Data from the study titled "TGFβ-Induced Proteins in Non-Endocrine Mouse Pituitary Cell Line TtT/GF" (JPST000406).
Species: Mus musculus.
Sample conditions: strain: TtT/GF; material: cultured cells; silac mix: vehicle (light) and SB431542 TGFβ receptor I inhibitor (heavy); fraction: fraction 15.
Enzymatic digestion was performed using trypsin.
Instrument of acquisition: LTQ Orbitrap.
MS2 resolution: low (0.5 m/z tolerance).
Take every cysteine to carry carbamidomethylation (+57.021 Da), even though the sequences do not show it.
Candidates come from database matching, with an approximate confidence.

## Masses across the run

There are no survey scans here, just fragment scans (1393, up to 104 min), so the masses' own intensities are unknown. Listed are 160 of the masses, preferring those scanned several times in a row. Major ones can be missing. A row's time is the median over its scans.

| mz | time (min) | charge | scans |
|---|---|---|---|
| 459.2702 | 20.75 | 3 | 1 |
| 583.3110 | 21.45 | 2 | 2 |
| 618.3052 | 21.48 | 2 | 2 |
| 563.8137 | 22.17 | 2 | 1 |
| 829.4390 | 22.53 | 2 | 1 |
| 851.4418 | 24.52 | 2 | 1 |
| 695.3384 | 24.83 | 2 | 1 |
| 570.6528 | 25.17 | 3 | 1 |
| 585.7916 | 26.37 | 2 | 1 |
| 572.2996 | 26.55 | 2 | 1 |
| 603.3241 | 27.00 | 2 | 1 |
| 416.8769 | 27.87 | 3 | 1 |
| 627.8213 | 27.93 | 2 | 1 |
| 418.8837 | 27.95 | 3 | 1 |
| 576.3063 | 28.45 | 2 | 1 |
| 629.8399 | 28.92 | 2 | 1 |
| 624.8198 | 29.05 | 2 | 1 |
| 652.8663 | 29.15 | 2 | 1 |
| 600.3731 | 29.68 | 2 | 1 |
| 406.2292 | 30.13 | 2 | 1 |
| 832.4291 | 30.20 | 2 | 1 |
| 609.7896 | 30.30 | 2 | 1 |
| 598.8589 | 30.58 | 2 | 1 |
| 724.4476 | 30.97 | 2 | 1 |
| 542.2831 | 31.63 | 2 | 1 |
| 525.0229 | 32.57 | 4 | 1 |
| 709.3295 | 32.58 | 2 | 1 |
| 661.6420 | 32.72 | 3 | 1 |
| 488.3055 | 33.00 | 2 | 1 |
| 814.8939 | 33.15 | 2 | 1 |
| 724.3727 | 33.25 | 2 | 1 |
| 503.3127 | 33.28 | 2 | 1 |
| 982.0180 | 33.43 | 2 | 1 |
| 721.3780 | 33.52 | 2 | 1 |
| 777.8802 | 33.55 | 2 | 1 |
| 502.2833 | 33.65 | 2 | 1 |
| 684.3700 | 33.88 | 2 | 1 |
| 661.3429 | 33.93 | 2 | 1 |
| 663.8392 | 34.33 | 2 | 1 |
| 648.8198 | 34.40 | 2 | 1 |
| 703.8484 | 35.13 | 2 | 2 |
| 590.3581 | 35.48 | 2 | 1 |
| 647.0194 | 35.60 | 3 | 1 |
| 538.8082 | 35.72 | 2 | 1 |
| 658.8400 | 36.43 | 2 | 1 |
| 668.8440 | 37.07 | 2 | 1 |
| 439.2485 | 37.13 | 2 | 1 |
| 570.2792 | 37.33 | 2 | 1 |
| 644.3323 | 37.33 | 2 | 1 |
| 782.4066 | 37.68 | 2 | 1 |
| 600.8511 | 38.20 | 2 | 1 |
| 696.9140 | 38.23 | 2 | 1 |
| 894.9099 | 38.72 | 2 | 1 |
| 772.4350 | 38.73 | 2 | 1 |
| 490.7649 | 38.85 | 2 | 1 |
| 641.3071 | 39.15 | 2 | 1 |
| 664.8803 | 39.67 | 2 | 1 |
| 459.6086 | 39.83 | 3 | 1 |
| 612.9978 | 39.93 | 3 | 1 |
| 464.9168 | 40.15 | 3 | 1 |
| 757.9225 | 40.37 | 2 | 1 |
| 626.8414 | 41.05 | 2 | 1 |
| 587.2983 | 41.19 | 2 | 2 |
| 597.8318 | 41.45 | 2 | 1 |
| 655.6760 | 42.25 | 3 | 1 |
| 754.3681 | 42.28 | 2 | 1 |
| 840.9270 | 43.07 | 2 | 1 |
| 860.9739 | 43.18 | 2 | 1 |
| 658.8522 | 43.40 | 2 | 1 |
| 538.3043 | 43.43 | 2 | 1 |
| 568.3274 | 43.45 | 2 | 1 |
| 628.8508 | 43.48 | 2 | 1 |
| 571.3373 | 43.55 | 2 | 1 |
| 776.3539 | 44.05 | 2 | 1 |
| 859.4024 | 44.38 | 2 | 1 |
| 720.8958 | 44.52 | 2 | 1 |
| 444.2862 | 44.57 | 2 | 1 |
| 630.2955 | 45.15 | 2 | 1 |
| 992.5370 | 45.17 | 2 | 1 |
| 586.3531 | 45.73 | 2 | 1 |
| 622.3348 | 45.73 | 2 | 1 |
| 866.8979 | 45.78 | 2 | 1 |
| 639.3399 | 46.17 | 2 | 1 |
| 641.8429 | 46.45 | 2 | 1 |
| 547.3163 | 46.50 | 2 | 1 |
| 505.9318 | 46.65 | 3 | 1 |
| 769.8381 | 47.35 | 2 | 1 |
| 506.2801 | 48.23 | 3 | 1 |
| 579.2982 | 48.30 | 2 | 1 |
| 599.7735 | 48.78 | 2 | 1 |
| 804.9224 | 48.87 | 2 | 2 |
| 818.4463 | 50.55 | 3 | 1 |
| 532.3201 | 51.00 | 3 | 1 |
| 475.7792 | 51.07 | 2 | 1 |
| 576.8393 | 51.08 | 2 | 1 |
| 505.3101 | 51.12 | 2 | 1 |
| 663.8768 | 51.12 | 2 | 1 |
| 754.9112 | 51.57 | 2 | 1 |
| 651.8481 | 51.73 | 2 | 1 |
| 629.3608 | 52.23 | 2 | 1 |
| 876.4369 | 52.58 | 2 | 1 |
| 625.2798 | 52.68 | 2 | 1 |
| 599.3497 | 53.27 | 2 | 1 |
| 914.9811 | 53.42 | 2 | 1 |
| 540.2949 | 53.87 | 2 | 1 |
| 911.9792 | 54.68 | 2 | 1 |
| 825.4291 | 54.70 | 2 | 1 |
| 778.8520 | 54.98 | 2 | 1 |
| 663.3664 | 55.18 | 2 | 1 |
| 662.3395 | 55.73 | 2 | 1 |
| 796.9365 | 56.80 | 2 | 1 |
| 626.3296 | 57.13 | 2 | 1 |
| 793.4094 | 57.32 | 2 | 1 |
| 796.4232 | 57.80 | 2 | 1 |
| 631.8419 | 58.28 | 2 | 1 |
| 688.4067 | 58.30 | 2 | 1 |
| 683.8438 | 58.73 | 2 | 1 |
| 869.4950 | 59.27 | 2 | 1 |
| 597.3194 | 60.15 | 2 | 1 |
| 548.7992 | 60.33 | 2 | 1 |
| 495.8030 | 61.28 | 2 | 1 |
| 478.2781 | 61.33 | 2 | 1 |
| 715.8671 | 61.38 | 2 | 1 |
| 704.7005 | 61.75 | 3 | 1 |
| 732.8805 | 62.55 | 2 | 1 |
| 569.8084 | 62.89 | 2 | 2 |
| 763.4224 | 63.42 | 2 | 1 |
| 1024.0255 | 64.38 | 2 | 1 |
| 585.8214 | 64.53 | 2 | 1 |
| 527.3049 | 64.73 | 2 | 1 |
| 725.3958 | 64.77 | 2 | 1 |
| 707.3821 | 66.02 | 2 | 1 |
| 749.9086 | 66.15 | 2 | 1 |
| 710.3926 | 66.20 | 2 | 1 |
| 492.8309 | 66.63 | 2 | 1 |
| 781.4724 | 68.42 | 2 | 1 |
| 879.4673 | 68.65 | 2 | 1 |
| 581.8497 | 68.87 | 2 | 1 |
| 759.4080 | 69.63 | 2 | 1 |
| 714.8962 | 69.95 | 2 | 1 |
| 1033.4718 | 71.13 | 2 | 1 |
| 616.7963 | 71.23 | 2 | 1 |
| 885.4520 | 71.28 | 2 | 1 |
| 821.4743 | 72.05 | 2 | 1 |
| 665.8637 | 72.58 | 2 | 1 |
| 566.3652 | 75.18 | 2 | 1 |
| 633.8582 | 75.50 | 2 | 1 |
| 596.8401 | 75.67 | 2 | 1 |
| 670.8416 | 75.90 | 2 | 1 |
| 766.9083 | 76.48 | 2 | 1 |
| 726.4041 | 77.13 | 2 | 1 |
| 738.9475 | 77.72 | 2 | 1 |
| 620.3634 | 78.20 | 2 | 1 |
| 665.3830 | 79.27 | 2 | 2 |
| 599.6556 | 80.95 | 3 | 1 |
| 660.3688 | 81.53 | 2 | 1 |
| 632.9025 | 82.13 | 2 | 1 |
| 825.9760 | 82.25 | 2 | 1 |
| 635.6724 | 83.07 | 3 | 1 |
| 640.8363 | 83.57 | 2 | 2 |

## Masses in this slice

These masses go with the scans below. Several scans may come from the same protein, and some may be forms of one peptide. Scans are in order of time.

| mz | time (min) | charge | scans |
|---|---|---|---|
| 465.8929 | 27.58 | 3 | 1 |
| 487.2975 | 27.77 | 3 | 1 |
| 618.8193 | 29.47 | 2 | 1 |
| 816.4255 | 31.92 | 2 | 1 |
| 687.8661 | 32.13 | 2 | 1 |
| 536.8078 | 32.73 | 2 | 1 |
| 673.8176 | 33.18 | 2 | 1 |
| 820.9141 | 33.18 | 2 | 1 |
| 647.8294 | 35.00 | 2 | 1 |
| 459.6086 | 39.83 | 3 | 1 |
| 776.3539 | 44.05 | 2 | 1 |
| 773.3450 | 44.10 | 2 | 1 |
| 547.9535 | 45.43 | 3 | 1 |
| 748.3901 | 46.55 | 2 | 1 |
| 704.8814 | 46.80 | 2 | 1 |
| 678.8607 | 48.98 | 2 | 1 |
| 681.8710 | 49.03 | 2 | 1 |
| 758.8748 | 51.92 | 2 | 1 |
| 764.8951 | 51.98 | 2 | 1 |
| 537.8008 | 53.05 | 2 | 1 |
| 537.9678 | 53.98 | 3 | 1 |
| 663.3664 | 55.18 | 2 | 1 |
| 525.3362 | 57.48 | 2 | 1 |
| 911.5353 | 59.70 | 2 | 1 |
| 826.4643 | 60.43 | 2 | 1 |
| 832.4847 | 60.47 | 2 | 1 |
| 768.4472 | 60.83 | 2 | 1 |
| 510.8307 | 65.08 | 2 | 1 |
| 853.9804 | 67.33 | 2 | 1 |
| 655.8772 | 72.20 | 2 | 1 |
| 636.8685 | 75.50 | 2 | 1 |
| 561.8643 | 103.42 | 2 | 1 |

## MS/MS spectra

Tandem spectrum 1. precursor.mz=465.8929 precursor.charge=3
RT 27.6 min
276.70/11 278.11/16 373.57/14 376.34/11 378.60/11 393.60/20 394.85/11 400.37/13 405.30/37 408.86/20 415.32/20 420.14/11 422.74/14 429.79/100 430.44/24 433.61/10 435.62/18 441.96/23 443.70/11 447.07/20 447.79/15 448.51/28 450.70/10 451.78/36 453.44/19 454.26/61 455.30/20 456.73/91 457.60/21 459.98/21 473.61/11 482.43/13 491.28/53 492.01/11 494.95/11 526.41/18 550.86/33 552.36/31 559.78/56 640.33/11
Proposed peptide: YNHPQGFFSHR[Label:13C(6)] [0.99]
Annotated peaks: 278.11 b2, 405.30 y3, 415.32 b3, 422.74 b7++, 491.28 y8++, 552.36 y4, 559.78 y9++, 640.33 b5

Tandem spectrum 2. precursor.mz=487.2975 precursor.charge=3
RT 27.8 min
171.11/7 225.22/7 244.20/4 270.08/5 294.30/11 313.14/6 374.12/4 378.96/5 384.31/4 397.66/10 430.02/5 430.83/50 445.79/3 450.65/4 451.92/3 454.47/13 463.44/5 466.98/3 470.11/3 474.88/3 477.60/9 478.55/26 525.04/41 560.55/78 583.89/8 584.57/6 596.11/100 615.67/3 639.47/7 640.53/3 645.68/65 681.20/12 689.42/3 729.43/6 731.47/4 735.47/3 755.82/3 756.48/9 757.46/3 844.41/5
Proposed peptide: VAVAAASK[Label:13C(6)]PHVEIR[Label:13C(6)] [0.99]
Annotated peaks: 171.11 b2, 270.08 b3, 294.30 y2, 397.66 y11+++, 430.83 y12+++, 445.79 y7++, 454.47 y13+++, 525.04 y9++, 560.55 y10++, 583.89 b12++, 596.11 y11++, 645.68 y12++, 681.20 y13++, 756.48 y6, 757.46 y6 isotope

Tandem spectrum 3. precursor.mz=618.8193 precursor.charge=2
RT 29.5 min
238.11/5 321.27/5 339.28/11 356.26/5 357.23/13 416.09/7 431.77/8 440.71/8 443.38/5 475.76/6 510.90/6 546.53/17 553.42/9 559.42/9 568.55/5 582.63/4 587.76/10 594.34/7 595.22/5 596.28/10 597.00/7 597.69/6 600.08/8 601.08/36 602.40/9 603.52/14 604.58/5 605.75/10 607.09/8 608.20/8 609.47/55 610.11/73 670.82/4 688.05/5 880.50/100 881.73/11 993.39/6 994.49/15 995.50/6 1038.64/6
Proposed peptide: TPGTPGTPSYPR[Label:13C(6)] [0.70]
Annotated peaks: 238.11 b3-H2O, 339.28 b4-H2O, 357.23 b4, 431.77 y8-H2O++, 440.71 y8++, 559.42 y11-H2O++, 568.55 y11++, 594.34 b7-H2O, 610.11 precursor-H2O++, 880.50 y8

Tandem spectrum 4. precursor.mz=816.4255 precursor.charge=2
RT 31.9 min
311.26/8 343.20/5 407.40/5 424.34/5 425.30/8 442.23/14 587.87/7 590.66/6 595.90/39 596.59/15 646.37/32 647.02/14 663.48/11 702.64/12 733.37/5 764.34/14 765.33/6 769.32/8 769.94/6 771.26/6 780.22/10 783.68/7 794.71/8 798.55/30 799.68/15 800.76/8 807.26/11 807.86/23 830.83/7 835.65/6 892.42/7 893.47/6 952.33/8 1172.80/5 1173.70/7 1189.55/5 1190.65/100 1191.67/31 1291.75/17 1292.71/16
Proposed peptide: LNITPNSGATGNNAGPK[Label:13C(6)] [0.90]
Annotated peaks: 424.34 b4-H2O, 425.30 b4-NH3, 442.23 b4, 595.90 y13++, 646.37 y14++, 663.48 y7, 764.34 y8, 765.33 y8 isotope, 780.22 b8-NH3, 807.26 precursor-H2O++, 892.42 y10, 952.33 b10-NH3, 1173.70 y13-NH3, 1190.65 y13, 1191.67 y13 isotope, 1291.75 y14, 1292.71 y14 isotope

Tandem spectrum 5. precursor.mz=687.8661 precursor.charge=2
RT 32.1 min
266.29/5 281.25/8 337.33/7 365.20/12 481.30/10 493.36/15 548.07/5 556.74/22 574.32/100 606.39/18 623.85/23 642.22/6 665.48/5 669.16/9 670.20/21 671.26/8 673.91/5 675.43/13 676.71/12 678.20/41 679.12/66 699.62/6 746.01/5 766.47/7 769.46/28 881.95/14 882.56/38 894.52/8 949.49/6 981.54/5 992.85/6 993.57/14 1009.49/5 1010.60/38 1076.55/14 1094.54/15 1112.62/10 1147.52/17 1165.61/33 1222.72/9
Proposed peptide: GAVHQLCQSLAGK[Label:13C(6)] [0.99]
Annotated peaks: 281.25 y3, 337.33 a4, 365.20 b4, 481.30 y5, 493.36 b5, 548.07 b10++, 574.32 y10++, 606.39 b6, 623.85 y11++, 679.12 precursor-H2O++, 766.47 b7, 769.46 y7, 882.56 y8, 894.52 b8, 981.54 b9, 993.57 y9-NH3, 1010.60 y9, 1076.55 b10-H2O, 1094.54 b10, 1147.52 y10 or b11-H2O, 1165.61 b11, 1222.72 b12

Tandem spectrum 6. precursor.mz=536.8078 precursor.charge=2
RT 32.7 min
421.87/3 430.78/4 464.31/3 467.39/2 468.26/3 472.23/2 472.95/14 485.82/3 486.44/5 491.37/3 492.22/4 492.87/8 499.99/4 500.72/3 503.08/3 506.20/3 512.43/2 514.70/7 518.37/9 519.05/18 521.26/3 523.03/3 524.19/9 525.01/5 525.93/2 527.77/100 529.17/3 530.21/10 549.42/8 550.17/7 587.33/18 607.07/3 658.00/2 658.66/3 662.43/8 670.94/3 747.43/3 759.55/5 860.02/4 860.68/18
Proposed peptide: VLTTAGSYVR[Label:13C(6)] [0.99]
Annotated peaks: 468.26 b5-H2O, 486.44 b5, 512.43 y4-H2O, 527.77 precursor-H2O++, 530.21 y4, 587.33 y5, 759.55 y7, 860.68 y8

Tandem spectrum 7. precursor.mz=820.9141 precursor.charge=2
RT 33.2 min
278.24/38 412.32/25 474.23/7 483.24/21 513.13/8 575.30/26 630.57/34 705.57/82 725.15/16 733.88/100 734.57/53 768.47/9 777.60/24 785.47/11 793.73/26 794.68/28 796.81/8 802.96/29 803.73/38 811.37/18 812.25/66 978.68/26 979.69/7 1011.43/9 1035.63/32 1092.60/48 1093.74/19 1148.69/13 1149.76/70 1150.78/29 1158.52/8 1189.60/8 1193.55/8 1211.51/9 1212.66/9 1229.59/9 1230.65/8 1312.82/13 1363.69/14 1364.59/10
Proposed peptide: SSGPYGGGGQYFAK[Label:13C(6)]PR[Label:13C(6)] [0.99]
Annotated peaks: 278.24 y2, 412.32 y3, 474.23 b5-H2O, 483.24 y4, 575.30 y11++, 630.57 y5, 705.57 y13++, 733.88 y14++, 768.47 y15-H2O++, 777.60 y15++, 793.73 y6, 812.25 precursor-H2O++, 978.68 y8, 979.69 y8 isotope, 1011.43 b11, 1035.63 y9, 1092.60 y10, 1093.74 y10 isotope, 1149.76 y11, 1150.78 y11 isotope, 1158.52 b12, 1211.51 b13-H2O, 1212.66 b13-H2O isotope, 1229.59 b13, 1230.65 b13 isotope, 1312.82 y12, 1363.69 b14, 1364.59 b14 isotope

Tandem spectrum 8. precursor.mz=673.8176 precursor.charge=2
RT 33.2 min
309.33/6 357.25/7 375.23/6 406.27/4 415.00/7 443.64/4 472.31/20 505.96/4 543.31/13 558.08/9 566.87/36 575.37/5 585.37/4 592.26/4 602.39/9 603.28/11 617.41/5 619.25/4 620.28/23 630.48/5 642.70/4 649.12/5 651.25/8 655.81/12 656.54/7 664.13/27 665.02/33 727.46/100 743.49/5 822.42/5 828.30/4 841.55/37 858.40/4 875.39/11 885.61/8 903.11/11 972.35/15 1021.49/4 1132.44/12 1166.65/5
Proposed peptide: ITCMNPSAYQR[Label:13C(6)] [0.99]
Annotated peaks: 309.33 y2, 357.25 b3-H2O, 375.23 b3, 472.31 y3, 543.31 y4, 566.87 y9++, 592.26 a5, 602.39 b5-H2O, 603.28 b5-NH3, 617.41 y10++, 620.28 b5, 630.48 y5, 665.02 precursor-H2O++, 727.46 y6, 841.55 y7, 858.40 b8-NH3, 875.39 b8, 972.35 y8, 1021.49 b9-NH3, 1132.44 y9, 1166.65 b10

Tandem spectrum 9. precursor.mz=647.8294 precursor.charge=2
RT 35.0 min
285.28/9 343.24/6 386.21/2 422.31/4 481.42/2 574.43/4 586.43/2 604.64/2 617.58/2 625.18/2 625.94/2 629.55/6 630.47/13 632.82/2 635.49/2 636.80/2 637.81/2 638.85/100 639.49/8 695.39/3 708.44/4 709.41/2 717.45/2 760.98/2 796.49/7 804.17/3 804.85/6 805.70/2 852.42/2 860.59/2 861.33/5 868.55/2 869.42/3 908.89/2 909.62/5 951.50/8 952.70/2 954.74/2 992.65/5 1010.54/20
Proposed peptide: FHTITTSYYR[Label:13C(6)] [0.99]
Annotated peaks: 285.28 b2, 386.21 b3, 574.43 y9++, 638.85 precursor-H2O++, 695.39 y5, 796.49 y6, 909.62 y7, 951.50 b8, 992.65 y8-H2O, 1010.54 y8

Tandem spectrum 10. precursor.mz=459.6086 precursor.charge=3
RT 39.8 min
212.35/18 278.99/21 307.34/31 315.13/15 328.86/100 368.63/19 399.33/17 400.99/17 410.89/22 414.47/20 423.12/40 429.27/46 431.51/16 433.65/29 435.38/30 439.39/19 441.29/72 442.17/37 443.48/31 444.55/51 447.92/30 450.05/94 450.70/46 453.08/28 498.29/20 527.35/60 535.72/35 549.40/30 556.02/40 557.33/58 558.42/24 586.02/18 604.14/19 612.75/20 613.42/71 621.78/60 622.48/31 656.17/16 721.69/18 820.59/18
Proposed peptide: K[Label:13C(6)]QMVIDVLHPGK[Label:13C(6)] [0.99]
Annotated peaks: 307.34 y3, 328.86 y6++ or y9+++, 410.89 b7++, 444.55 y4, 535.72 b9++, 557.33 y5, 558.42 y5 isotope, 604.14 b11-H2O++, 621.78 y11++, 721.69 b6, 820.59 b7

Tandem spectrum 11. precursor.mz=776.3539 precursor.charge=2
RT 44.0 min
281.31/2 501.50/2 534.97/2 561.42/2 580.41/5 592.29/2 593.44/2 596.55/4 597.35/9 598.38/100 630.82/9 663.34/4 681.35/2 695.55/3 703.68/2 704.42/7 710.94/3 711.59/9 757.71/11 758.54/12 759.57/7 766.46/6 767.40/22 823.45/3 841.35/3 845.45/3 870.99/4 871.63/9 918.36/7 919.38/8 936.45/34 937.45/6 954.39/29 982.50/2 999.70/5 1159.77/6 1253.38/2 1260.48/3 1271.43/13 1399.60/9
Proposed peptide: GSFTCQCLPGYQK[Label:13C(6)] [0.99]
Annotated peaks: 281.31 y2, 501.50 y4, 598.38 y5, 630.82 y10++, 663.34 b6-H2O, 681.35 b6, 695.55 y11-H2O++, 704.42 y11++, 711.59 y6, 767.40 precursor-H2O++, 823.45 b7-H2O, 841.35 b7, 871.63 y7, 936.45 b8-H2O, 954.39 b8, 982.50 y8-NH3, 999.70 y8, 1159.77 y9, 1260.48 y10, 1271.43 b11, 1399.60 b12

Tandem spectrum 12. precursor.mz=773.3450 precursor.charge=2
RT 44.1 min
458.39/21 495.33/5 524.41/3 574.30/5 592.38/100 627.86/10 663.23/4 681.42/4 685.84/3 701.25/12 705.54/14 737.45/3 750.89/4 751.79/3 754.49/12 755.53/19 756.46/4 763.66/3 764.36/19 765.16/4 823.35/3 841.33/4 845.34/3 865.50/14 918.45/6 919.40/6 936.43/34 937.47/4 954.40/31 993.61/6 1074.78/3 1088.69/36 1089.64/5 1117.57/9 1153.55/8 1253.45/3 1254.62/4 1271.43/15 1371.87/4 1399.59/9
Compared with scan 11, the neutral mass is about 6.02 Da lighter. Recurring here: scan 11's b6, b7, b8, b11 and b12. Shifted by that mass: scan 11's y4 to 495.33, y5 to 592.38, y6 to 705.54, y7 to 865.50, y8 to 993.61.
Proposed peptide: GSFTCQCLPGYQK [0.99]
Annotated peaks: 495.33 y4, 574.30 y5-H2O, 592.38 y5, 627.86 y10++, 663.23 b6-H2O, 681.42 b6, 701.25 y11++, 705.54 y6, 764.36 precursor-H2O++, 823.35 b7-H2O, 841.33 b7, 865.50 y7, 936.43 b8-H2O, 954.40 b8, 993.61 y8, 1153.55 y9, 1253.45 b11-H2O, 1271.43 b11, 1399.59 b12

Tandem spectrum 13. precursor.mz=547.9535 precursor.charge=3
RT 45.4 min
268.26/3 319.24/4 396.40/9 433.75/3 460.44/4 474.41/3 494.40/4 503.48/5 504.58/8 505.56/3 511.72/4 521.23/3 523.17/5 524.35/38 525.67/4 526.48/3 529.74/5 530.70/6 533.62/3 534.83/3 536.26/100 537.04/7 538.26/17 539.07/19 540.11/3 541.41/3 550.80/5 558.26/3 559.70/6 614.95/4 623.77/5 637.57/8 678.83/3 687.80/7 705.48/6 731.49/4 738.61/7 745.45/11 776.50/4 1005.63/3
Proposed peptide: K[Label:13C(6)]YEMFAQTLQQSR[Label:13C(6)] [0.99]
Annotated peaks: 268.26 y2, 396.40 y3, 460.44 y8-H2O++, 503.48 b8++, 524.35 y4, 541.41 b4-NH3, 637.57 y5, 705.48 b5, 731.49 b12++, 738.61 y6, 745.45 y12-H2O++, 776.50 b6, 1005.63 b8

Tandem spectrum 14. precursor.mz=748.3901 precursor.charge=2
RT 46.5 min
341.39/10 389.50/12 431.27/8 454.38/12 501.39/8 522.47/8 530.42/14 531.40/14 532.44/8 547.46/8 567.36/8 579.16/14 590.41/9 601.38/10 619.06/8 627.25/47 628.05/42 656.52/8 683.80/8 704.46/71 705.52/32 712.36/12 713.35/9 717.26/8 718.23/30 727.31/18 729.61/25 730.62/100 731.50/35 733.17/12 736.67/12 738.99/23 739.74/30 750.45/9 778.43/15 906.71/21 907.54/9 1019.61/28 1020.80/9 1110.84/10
Proposed peptide: GANPHLQTFTFTR[Label:13C(6)] [0.99]
Annotated peaks: 501.39 y8-H2O++, 530.42 y4, 579.16 y9++, 590.41 b6, 627.25 y10++, 718.23 b7, 739.74 precursor-H2O++, 778.43 y6, 906.71 y7, 907.54 y7 isotope, 1019.61 y8, 1020.80 y8 isotope

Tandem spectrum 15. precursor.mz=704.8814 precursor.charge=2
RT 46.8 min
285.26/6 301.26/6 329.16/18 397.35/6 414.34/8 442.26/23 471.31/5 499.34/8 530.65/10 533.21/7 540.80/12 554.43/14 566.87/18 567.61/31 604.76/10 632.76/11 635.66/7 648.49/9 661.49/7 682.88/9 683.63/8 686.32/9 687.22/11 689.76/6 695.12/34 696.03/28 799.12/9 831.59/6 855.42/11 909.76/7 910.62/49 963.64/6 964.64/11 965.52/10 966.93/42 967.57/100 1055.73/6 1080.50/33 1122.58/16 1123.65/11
Proposed peptide: ISGAIGPCVSLNSK[Label:13C(6)] [0.99]
Annotated peaks: 301.26 a4, 329.16 b4, 414.34 a5, 442.26 b5, 471.31 a6, 499.34 b6, 540.80 y10++, 554.43 y5, 604.76 y12++, 648.49 y13++, 855.42 b9, 910.62 y8, 967.57 y9, 1055.73 b11, 1080.50 y10

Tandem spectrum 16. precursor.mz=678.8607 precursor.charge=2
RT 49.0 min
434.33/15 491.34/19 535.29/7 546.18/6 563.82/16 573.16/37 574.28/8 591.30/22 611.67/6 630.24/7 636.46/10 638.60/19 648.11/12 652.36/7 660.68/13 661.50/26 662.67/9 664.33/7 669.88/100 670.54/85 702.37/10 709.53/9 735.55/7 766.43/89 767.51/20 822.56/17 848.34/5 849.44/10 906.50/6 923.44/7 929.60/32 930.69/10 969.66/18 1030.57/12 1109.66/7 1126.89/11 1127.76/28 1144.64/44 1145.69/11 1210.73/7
Proposed peptide: IVNTYGAFGSVTK [0.99]
Annotated peaks: 434.33 y4, 491.34 y5, 563.82 y11-H2O++, 573.16 y11++, 591.30 b5, 630.24 b6-H2O, 638.60 y6, 669.88 precursor-H2O++, 702.37 b7-NH3, 709.53 y7, 766.43 y8, 767.51 y8 isotope, 848.34 b8-H2O, 849.44 b8-NH3, 906.50 b9-NH3, 923.44 b9, 929.60 y9, 930.69 y9 isotope, 1030.57 y10, 1109.66 b11, 1144.64 y11, 1145.69 y11 isotope, 1210.73 b12

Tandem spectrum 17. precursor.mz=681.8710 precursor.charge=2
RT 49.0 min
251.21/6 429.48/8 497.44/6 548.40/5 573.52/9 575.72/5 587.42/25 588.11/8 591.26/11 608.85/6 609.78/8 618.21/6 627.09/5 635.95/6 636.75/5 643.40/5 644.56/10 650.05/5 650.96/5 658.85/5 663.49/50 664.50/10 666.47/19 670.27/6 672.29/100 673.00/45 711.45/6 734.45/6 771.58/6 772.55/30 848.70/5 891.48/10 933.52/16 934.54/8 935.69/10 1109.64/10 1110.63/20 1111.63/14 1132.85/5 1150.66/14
Relative to scan 16, the neutral mass is about 6.02 Da heavier. Shared peaks include that scan's b5 and b11. Shifted by that mass: scan 16's y5 to 497.44, y6 to 644.56, y8 to 772.55, y9 to 935.69, y11 to 1150.66.
Proposed peptide: IVNTYGAFGSVTK[Label:13C(6)] [0.99]
Annotated peaks: 497.44 y5, 573.52 b5-H2O, 591.26 b5, 644.56 y6, 673.00 precursor-H2O++, 772.55 y8, 935.69 y9, 1109.64 b11, 1150.66 y11

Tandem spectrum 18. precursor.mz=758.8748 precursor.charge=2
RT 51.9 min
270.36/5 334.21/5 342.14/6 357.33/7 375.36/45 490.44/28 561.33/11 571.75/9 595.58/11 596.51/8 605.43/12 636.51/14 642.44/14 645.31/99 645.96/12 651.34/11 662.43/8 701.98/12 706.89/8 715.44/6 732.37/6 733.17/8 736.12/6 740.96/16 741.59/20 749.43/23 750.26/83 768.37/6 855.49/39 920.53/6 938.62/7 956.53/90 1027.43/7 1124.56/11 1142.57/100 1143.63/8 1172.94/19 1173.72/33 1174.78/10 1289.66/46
Proposed peptide: NLFWTSYDTNKK [0.99]
Annotated peaks: 357.33 b3-H2O, 375.36 b3, 490.44 y4, 561.33 b4, 571.75 y9++, 605.43 y5, 636.51 y10-H2O++, 645.31 y10++ or b5-NH3, 662.43 b5, 701.98 y11++, 732.37 b6-NH3, 749.43 b6, 750.26 precursor-H2O++, 768.37 y6, 855.49 y7, 938.62 y8-H2O, 956.53 y8, 1027.43 b8, 1124.56 y9-H2O, 1142.57 y9, 1143.63 y9 isotope, 1289.66 y10

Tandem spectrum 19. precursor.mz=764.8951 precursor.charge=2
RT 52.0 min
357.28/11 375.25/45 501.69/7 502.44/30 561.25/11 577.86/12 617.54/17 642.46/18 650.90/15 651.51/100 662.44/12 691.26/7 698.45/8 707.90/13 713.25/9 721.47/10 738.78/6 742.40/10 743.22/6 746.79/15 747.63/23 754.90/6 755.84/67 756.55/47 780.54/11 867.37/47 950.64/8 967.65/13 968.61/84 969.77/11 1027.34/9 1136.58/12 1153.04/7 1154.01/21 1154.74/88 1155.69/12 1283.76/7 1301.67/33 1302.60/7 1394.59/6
Against scan 18, this peptide measures about 12.04 Da heavier. Recurring here: scan 18's b3, b4 and b5. Moved by the same mass: that scan's y4 to 502.44, y5 to 617.54, y6 to 780.54, y7 to 867.37, y8 to 968.61.
Proposed peptide: NLFWTSYDTNK[Label:13C(6)]K[Label:13C(6)] [0.99]
Annotated peaks: 357.28 b3-H2O, 375.25 b3, 502.44 y4, 561.25 b4, 577.86 y9++, 617.54 y5, 642.46 y10-H2O++, 651.51 y10++, 662.44 b5, 707.90 y11++, 721.47 a6, 755.84 precursor-H2O++, 780.54 y6, 867.37 y7, 950.64 y8-H2O, 968.61 y8, 969.77 y8 isotope, 1136.58 y9-H2O, 1154.74 y9, 1155.69 y9 isotope, 1283.76 y10-H2O, 1301.67 y10, 1302.60 y10 isotope

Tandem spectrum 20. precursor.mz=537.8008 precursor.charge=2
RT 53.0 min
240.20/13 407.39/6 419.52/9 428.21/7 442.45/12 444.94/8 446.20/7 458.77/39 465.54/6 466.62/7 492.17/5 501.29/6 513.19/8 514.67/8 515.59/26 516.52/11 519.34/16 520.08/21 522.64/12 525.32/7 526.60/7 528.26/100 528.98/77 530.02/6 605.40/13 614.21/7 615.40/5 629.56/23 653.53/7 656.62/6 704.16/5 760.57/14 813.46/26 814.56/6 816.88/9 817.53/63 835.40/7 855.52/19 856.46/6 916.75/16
Proposed peptide: ASVGMYLISK[Label:13C(6)] [0.99]
Annotated peaks: 240.20 y2 or b3-H2O, 428.21 b5-H2O, 446.20 b5, 458.77 y8++, 466.62 y4, 528.98 precursor-H2O++, 629.56 y5, 760.57 y6, 817.53 y7, 835.40 b8, 916.75 y8

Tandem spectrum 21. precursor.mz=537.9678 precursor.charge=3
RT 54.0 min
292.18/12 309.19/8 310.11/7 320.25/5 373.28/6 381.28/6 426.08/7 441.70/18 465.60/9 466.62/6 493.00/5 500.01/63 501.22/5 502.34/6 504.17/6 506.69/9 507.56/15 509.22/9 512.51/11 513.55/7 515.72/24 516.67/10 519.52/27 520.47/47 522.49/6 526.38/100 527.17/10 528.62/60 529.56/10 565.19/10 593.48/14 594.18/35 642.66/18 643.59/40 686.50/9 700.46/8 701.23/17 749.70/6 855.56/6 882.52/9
Proposed peptide: NPDVGLK[Label:13C(6)]PVWYSPK[Label:13C(6)] [0.99]
Annotated peaks: 309.19 b3-H2O, 320.25 y3-NH3, 426.08 b4, 441.70 y7++, 509.22 y8++, 565.19 y9++, 594.18 y10++, 643.59 y11++, 686.50 y5, 701.23 y12++, 749.70 y13++, 882.52 y7

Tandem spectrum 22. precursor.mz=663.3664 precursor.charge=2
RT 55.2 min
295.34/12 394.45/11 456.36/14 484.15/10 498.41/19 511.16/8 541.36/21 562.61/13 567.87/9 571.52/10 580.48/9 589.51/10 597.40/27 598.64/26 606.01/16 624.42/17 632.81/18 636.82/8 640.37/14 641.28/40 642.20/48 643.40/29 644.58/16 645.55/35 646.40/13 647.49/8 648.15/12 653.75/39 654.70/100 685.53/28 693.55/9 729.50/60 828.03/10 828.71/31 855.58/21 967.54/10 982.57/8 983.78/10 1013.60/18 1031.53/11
Proposed peptide: ALQNAVSTFVNR[Label:13C(6)] [0.99]
Annotated peaks: 295.34 y2 or b3-H2O, 394.45 y3, 498.41 b5, 541.36 y4, 571.52 y10++, 580.48 b6-NH3, 597.40 b6, 624.42 y5-H2O, 654.70 precursor-H2O++, 729.50 y6, 828.71 y7, 1013.60 y9, 1031.53 b10

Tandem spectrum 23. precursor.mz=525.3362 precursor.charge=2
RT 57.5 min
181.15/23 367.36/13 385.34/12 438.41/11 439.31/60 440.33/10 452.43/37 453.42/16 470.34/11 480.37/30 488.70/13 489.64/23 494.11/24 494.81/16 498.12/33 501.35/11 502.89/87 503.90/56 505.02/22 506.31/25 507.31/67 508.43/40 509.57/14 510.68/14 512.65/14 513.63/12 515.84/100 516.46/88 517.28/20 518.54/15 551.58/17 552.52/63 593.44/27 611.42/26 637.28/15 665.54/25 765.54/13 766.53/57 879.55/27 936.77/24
Proposed peptide: IGITILGTGAK[Label:13C(6)] [0.99]
Annotated peaks: 367.36 b4-H2O, 385.34 b4, 439.31 y5, 440.33 y5 isotope, 480.37 b5-H2O, 515.84 precursor-H2O++, 552.52 y6, 593.44 b6-H2O, 611.42 b6, 665.54 y7, 766.53 y8, 879.55 y9, 936.77 y10

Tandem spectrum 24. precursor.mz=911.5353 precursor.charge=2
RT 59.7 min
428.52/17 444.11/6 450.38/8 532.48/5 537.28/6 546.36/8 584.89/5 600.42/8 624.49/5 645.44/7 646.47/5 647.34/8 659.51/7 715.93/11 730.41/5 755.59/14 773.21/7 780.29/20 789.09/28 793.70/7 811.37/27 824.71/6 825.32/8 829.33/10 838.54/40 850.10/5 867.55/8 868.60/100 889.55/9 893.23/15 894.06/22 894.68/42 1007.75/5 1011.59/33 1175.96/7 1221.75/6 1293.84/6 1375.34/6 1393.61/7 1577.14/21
Proposed peptide: ATLAQR[Label:13C(6)]PAPVPLANAVVQ [0.90]
Annotated peaks: 647.34 b6, 789.09 b16++, 811.37 y8, 825.32 y16++, 838.54 b17++, 894.68 b9-H2O, 1007.75 y10, 1011.59 b10, 1221.75 b12, 1577.14 b16

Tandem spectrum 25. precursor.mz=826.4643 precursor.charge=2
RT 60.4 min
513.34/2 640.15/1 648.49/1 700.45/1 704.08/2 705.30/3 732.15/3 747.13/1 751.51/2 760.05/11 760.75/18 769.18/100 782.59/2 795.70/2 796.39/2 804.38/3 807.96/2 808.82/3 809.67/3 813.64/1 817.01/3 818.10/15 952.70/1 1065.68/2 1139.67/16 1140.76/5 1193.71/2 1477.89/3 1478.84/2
Proposed peptide: DQLRPTQLLQNVAR [0.99]
Annotated peaks: 513.34 b4, 700.45 y6, 705.30 y12++, 760.05 y13-H2O++, 769.18 y13++, 1065.68 b9, 1139.67 y10, 1140.76 y10 isotope, 1193.71 b10, 1477.89 b13, 1478.84 b13 isotope

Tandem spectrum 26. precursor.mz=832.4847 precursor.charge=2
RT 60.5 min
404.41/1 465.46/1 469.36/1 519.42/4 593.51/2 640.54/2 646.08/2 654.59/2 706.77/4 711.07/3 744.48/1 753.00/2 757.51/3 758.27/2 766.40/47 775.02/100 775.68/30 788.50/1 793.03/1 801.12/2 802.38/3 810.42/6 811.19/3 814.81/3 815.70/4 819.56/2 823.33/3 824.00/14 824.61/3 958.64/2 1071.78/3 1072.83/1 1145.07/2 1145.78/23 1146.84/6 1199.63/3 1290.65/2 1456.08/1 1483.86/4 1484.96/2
Proposed peptide: DQLR[Label:13C(6)]PTQLLQNVAR[Label:13C(6)] [0.99]
Annotated peaks: 519.42 b4, 706.77 y6, 711.07 y12++, 766.40 y13-H2O++, 775.02 y13++, 958.64 b8, 1071.78 b9, 1072.83 b9 isotope, 1145.78 y10, 1146.84 y10 isotope, 1199.63 b10, 1483.86 b13, 1484.96 b13 isotope

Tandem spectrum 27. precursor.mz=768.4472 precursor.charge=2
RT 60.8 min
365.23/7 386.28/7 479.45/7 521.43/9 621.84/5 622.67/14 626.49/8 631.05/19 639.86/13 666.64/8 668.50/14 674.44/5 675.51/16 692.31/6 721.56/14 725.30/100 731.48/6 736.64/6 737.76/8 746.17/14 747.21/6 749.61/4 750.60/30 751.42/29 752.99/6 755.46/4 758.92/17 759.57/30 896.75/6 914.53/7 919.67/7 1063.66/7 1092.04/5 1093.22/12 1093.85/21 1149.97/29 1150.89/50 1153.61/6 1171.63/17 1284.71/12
Proposed peptide: VSAQGPQFVTGVIVK[Label:13C(6)] [0.99]
Annotated peaks: 365.23 y3, 386.28 b4, 521.43 y5, 622.67 y6, 631.05 y12-H2O++, 639.86 y12++, 666.64 y13-H2O++, 668.50 b7, 675.51 y13++, 721.56 y7, 759.57 precursor-H2O++, 914.53 b9, 1093.85 y10, 1150.89 y11, 1153.61 b12-H2O, 1171.63 b12, 1284.71 b13

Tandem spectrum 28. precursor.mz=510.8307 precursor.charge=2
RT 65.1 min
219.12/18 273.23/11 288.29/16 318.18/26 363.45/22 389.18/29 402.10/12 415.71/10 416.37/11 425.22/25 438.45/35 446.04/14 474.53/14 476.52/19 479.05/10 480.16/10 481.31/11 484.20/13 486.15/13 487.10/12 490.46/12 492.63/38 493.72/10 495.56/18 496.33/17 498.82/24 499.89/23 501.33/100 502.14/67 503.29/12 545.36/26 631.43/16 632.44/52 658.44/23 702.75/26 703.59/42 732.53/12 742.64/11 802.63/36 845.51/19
Proposed peptide: AFVAGVLPLK[Label:13C(6)] [0.99]
Annotated peaks: 219.12 b2, 288.29 y5++, 318.18 b3, 363.45 y3, 389.18 b4, 402.10 y8++, 476.52 y4, 501.33 precursor-H2O++, 545.36 b6, 632.44 y6, 658.44 b7, 703.59 y7, 802.63 y8

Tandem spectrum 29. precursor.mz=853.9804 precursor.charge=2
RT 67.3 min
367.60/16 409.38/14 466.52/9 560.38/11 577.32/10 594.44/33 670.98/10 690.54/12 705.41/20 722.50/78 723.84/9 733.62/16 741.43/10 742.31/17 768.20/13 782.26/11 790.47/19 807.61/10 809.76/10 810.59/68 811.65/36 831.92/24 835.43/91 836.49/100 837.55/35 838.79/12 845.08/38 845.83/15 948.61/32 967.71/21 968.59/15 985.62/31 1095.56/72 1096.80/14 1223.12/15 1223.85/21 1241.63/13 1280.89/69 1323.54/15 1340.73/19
Proposed peptide: GPSGQGQFLIQQVTLK[Label:13C(6)] [0.99]
Annotated peaks: 409.38 b5-H2O, 466.52 y4, 577.32 y5-NH3, 594.44 y5, 705.41 y6-NH3 or y12++, 722.50 y6, 733.62 y13++, 741.43 b8-H2O, 742.31 b8-NH3, 768.20 y14-H2O++, 835.43 y7, 845.08 precursor-H2O++, 845.83 precursor-NH3++, 948.61 y8, 985.62 b10, 1095.56 y9, 1223.85 y10, 1241.63 b12, 1280.89 y11, 1340.73 b13

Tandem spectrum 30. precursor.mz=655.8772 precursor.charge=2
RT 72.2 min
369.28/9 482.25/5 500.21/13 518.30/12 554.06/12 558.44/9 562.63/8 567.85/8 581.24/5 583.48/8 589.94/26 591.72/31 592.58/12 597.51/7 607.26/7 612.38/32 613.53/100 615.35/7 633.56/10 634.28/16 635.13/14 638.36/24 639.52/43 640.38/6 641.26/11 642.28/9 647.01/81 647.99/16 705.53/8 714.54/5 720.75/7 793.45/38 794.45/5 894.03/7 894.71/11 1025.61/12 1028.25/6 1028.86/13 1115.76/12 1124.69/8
Proposed peptide: SVVMTPVPLFSK[Label:13C(6)] [0.99]
Annotated peaks: 369.28 y3-H2O, 482.25 y4-H2O, 500.21 b5-H2O or y4, 518.30 b5, 554.06 y10-H2O++, 597.51 y5, 612.38 y11++, 615.35 b6, 647.01 precursor-H2O++, 714.54 b7, 793.45 y7, 894.71 y8, 1025.61 y9, 1124.69 y10

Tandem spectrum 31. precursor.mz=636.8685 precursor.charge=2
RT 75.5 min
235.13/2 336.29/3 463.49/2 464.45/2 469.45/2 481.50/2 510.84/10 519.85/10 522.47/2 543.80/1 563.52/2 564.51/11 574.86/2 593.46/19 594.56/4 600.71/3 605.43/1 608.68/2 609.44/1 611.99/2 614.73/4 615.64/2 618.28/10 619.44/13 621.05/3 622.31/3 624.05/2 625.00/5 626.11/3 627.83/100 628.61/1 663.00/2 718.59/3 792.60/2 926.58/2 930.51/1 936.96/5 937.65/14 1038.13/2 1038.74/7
Proposed peptide: SFTPVFLGSALK[Label:13C(6)] [0.98]
Annotated peaks: 336.29 b3, 464.45 y5-NH3, 481.50 y5, 510.84 y10-H2O++, 519.85 y10++, 593.46 y11++, 627.83 precursor-H2O++, 792.60 b7, 937.65 y9, 1038.74 y10

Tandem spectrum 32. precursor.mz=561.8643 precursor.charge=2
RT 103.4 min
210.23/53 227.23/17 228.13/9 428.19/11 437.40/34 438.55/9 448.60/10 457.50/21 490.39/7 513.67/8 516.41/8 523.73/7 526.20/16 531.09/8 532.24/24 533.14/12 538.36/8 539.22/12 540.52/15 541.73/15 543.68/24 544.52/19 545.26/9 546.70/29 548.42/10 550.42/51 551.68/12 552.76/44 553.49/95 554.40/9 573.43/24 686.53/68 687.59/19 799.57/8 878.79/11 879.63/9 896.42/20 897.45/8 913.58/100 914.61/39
Proposed peptide: LLLPK[Label:13C(6)]EVNGK[Label:13C(6)] [0.65]
Annotated peaks: 210.23 y2, 227.23 b2, 437.40 b4, 438.55 b4 isotope, 457.50 b8++, 552.76 precursor-H2O++, 686.53 y6, 687.59 y6 isotope, 799.57 b7, 913.58 b8, 914.61 b8 isotope

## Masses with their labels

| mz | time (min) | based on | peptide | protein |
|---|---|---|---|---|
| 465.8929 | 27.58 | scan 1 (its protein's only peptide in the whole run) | YNHPQGFFSHR[Label:13C(6)] | Thoc5 (rests on one peptide) |
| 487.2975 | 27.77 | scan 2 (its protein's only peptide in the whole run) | VAVAAASK[Label:13C(6)]PHVEIR[Label:13C(6)] | Crabp1 (rests on one peptide) |
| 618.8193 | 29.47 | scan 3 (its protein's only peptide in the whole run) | TPGTPGTPSYPR[Label:13C(6)] (uncertain) | Map2, if the peptide is right (rests on one peptide) |
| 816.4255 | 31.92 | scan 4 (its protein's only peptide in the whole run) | LNITPNSGATGNNAGPK[Label:13C(6)] | Ndrg1 (rests on one peptide) |
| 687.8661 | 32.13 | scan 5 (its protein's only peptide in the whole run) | GAVHQLCQSLAGK[Label:13C(6)] | Qdpr (rests on one peptide) |
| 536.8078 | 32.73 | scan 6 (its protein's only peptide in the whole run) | VLTTAGSYVR[Label:13C(6)] | Ap1g1 (rests on one peptide) |
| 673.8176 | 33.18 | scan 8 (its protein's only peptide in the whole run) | ITCMNPSAYQR[Label:13C(6)] | Vcan (rests on one peptide) |
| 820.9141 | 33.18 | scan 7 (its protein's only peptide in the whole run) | SSGPYGGGGQYFAK[Label:13C(6)]PR[Label:13C(6)] | Hnrnpa1 (rests on one peptide) |
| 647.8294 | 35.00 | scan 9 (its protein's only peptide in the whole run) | FHTITTSYYR[Label:13C(6)] | Rab10 (rests on one peptide) |
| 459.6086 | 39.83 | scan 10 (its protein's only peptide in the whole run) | K[Label:13C(6)]QMVIDVLHPGK[Label:13C(6)] | Rps24 (rests on one peptide) |
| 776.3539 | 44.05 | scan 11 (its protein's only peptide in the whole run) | GSFTCQCLPGYQK[Label:13C(6)] | Efemp1 (rests on one peptide) |
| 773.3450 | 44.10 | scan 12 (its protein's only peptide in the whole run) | GSFTCQCLPGYQK | Efemp1 (rests on one peptide) |
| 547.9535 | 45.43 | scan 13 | K[Label:13C(6)]YEMFAQTLQQSR[Label:13C(6)] | Vcp |
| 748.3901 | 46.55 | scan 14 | GANPHLQTFTFTR[Label:13C(6)] | Esyt1 |
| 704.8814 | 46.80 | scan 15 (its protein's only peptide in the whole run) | ISGAIGPCVSLNSK[Label:13C(6)] | Sec23a (rests on one peptide) |
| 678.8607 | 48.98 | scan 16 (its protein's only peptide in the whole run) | IVNTYGAFGSVTK | Lmf1 (rests on one peptide) |
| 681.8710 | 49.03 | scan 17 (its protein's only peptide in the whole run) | IVNTYGAFGSVTK[Label:13C(6)] | Lmf1 (rests on one peptide) |
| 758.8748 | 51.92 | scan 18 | NLFWTSYDTNKK | Lrp1 |
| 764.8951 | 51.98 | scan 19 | NLFWTSYDTNK[Label:13C(6)]K[Label:13C(6)] | Lrp1 |
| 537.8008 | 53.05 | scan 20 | ASVGMYLISK[Label:13C(6)] | Asns |
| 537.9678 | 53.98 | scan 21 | NPDVGLK[Label:13C(6)]PVWYSPK[Label:13C(6)] | Eprs1 |
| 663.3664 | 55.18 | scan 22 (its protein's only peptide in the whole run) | ALQNAVSTFVNR[Label:13C(6)] | Hgs (rests on one peptide) |
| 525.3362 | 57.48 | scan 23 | IGITILGTGAK[Label:13C(6)] | Aacs |
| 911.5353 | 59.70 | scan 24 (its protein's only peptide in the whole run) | ATLAQR[Label:13C(6)]PAPVPLANAVVQ | Myg1 (rests on one peptide) |
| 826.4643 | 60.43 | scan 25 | DQLRPTQLLQNVAR | Myof |
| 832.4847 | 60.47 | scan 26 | DQLR[Label:13C(6)]PTQLLQNVAR[Label:13C(6)] | Myof |
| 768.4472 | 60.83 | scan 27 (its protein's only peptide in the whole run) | VSAQGPQFVTGVIVK[Label:13C(6)] | Larp7 (rests on one peptide) |
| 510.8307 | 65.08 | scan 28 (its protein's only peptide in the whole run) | AFVAGVLPLK[Label:13C(6)] | RtcA (rests on one peptide) |
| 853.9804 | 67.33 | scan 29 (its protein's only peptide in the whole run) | GPSGQGQFLIQQVTLK[Label:13C(6)] | Mogs (rests on one peptide) |
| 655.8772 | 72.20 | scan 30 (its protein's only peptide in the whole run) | SVVMTPVPLFSK[Label:13C(6)] | Gak (rests on one peptide) |
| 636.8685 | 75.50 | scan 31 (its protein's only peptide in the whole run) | SFTPVFLGSALK[Label:13C(6)] | Gfm1 (rests on one peptide) |
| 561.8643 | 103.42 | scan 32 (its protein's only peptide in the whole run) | LLLPK[Label:13C(6)]EVNGK[Label:13C(6)] (uncertain) | Fam193a, if the peptide is right (rests on one peptide) |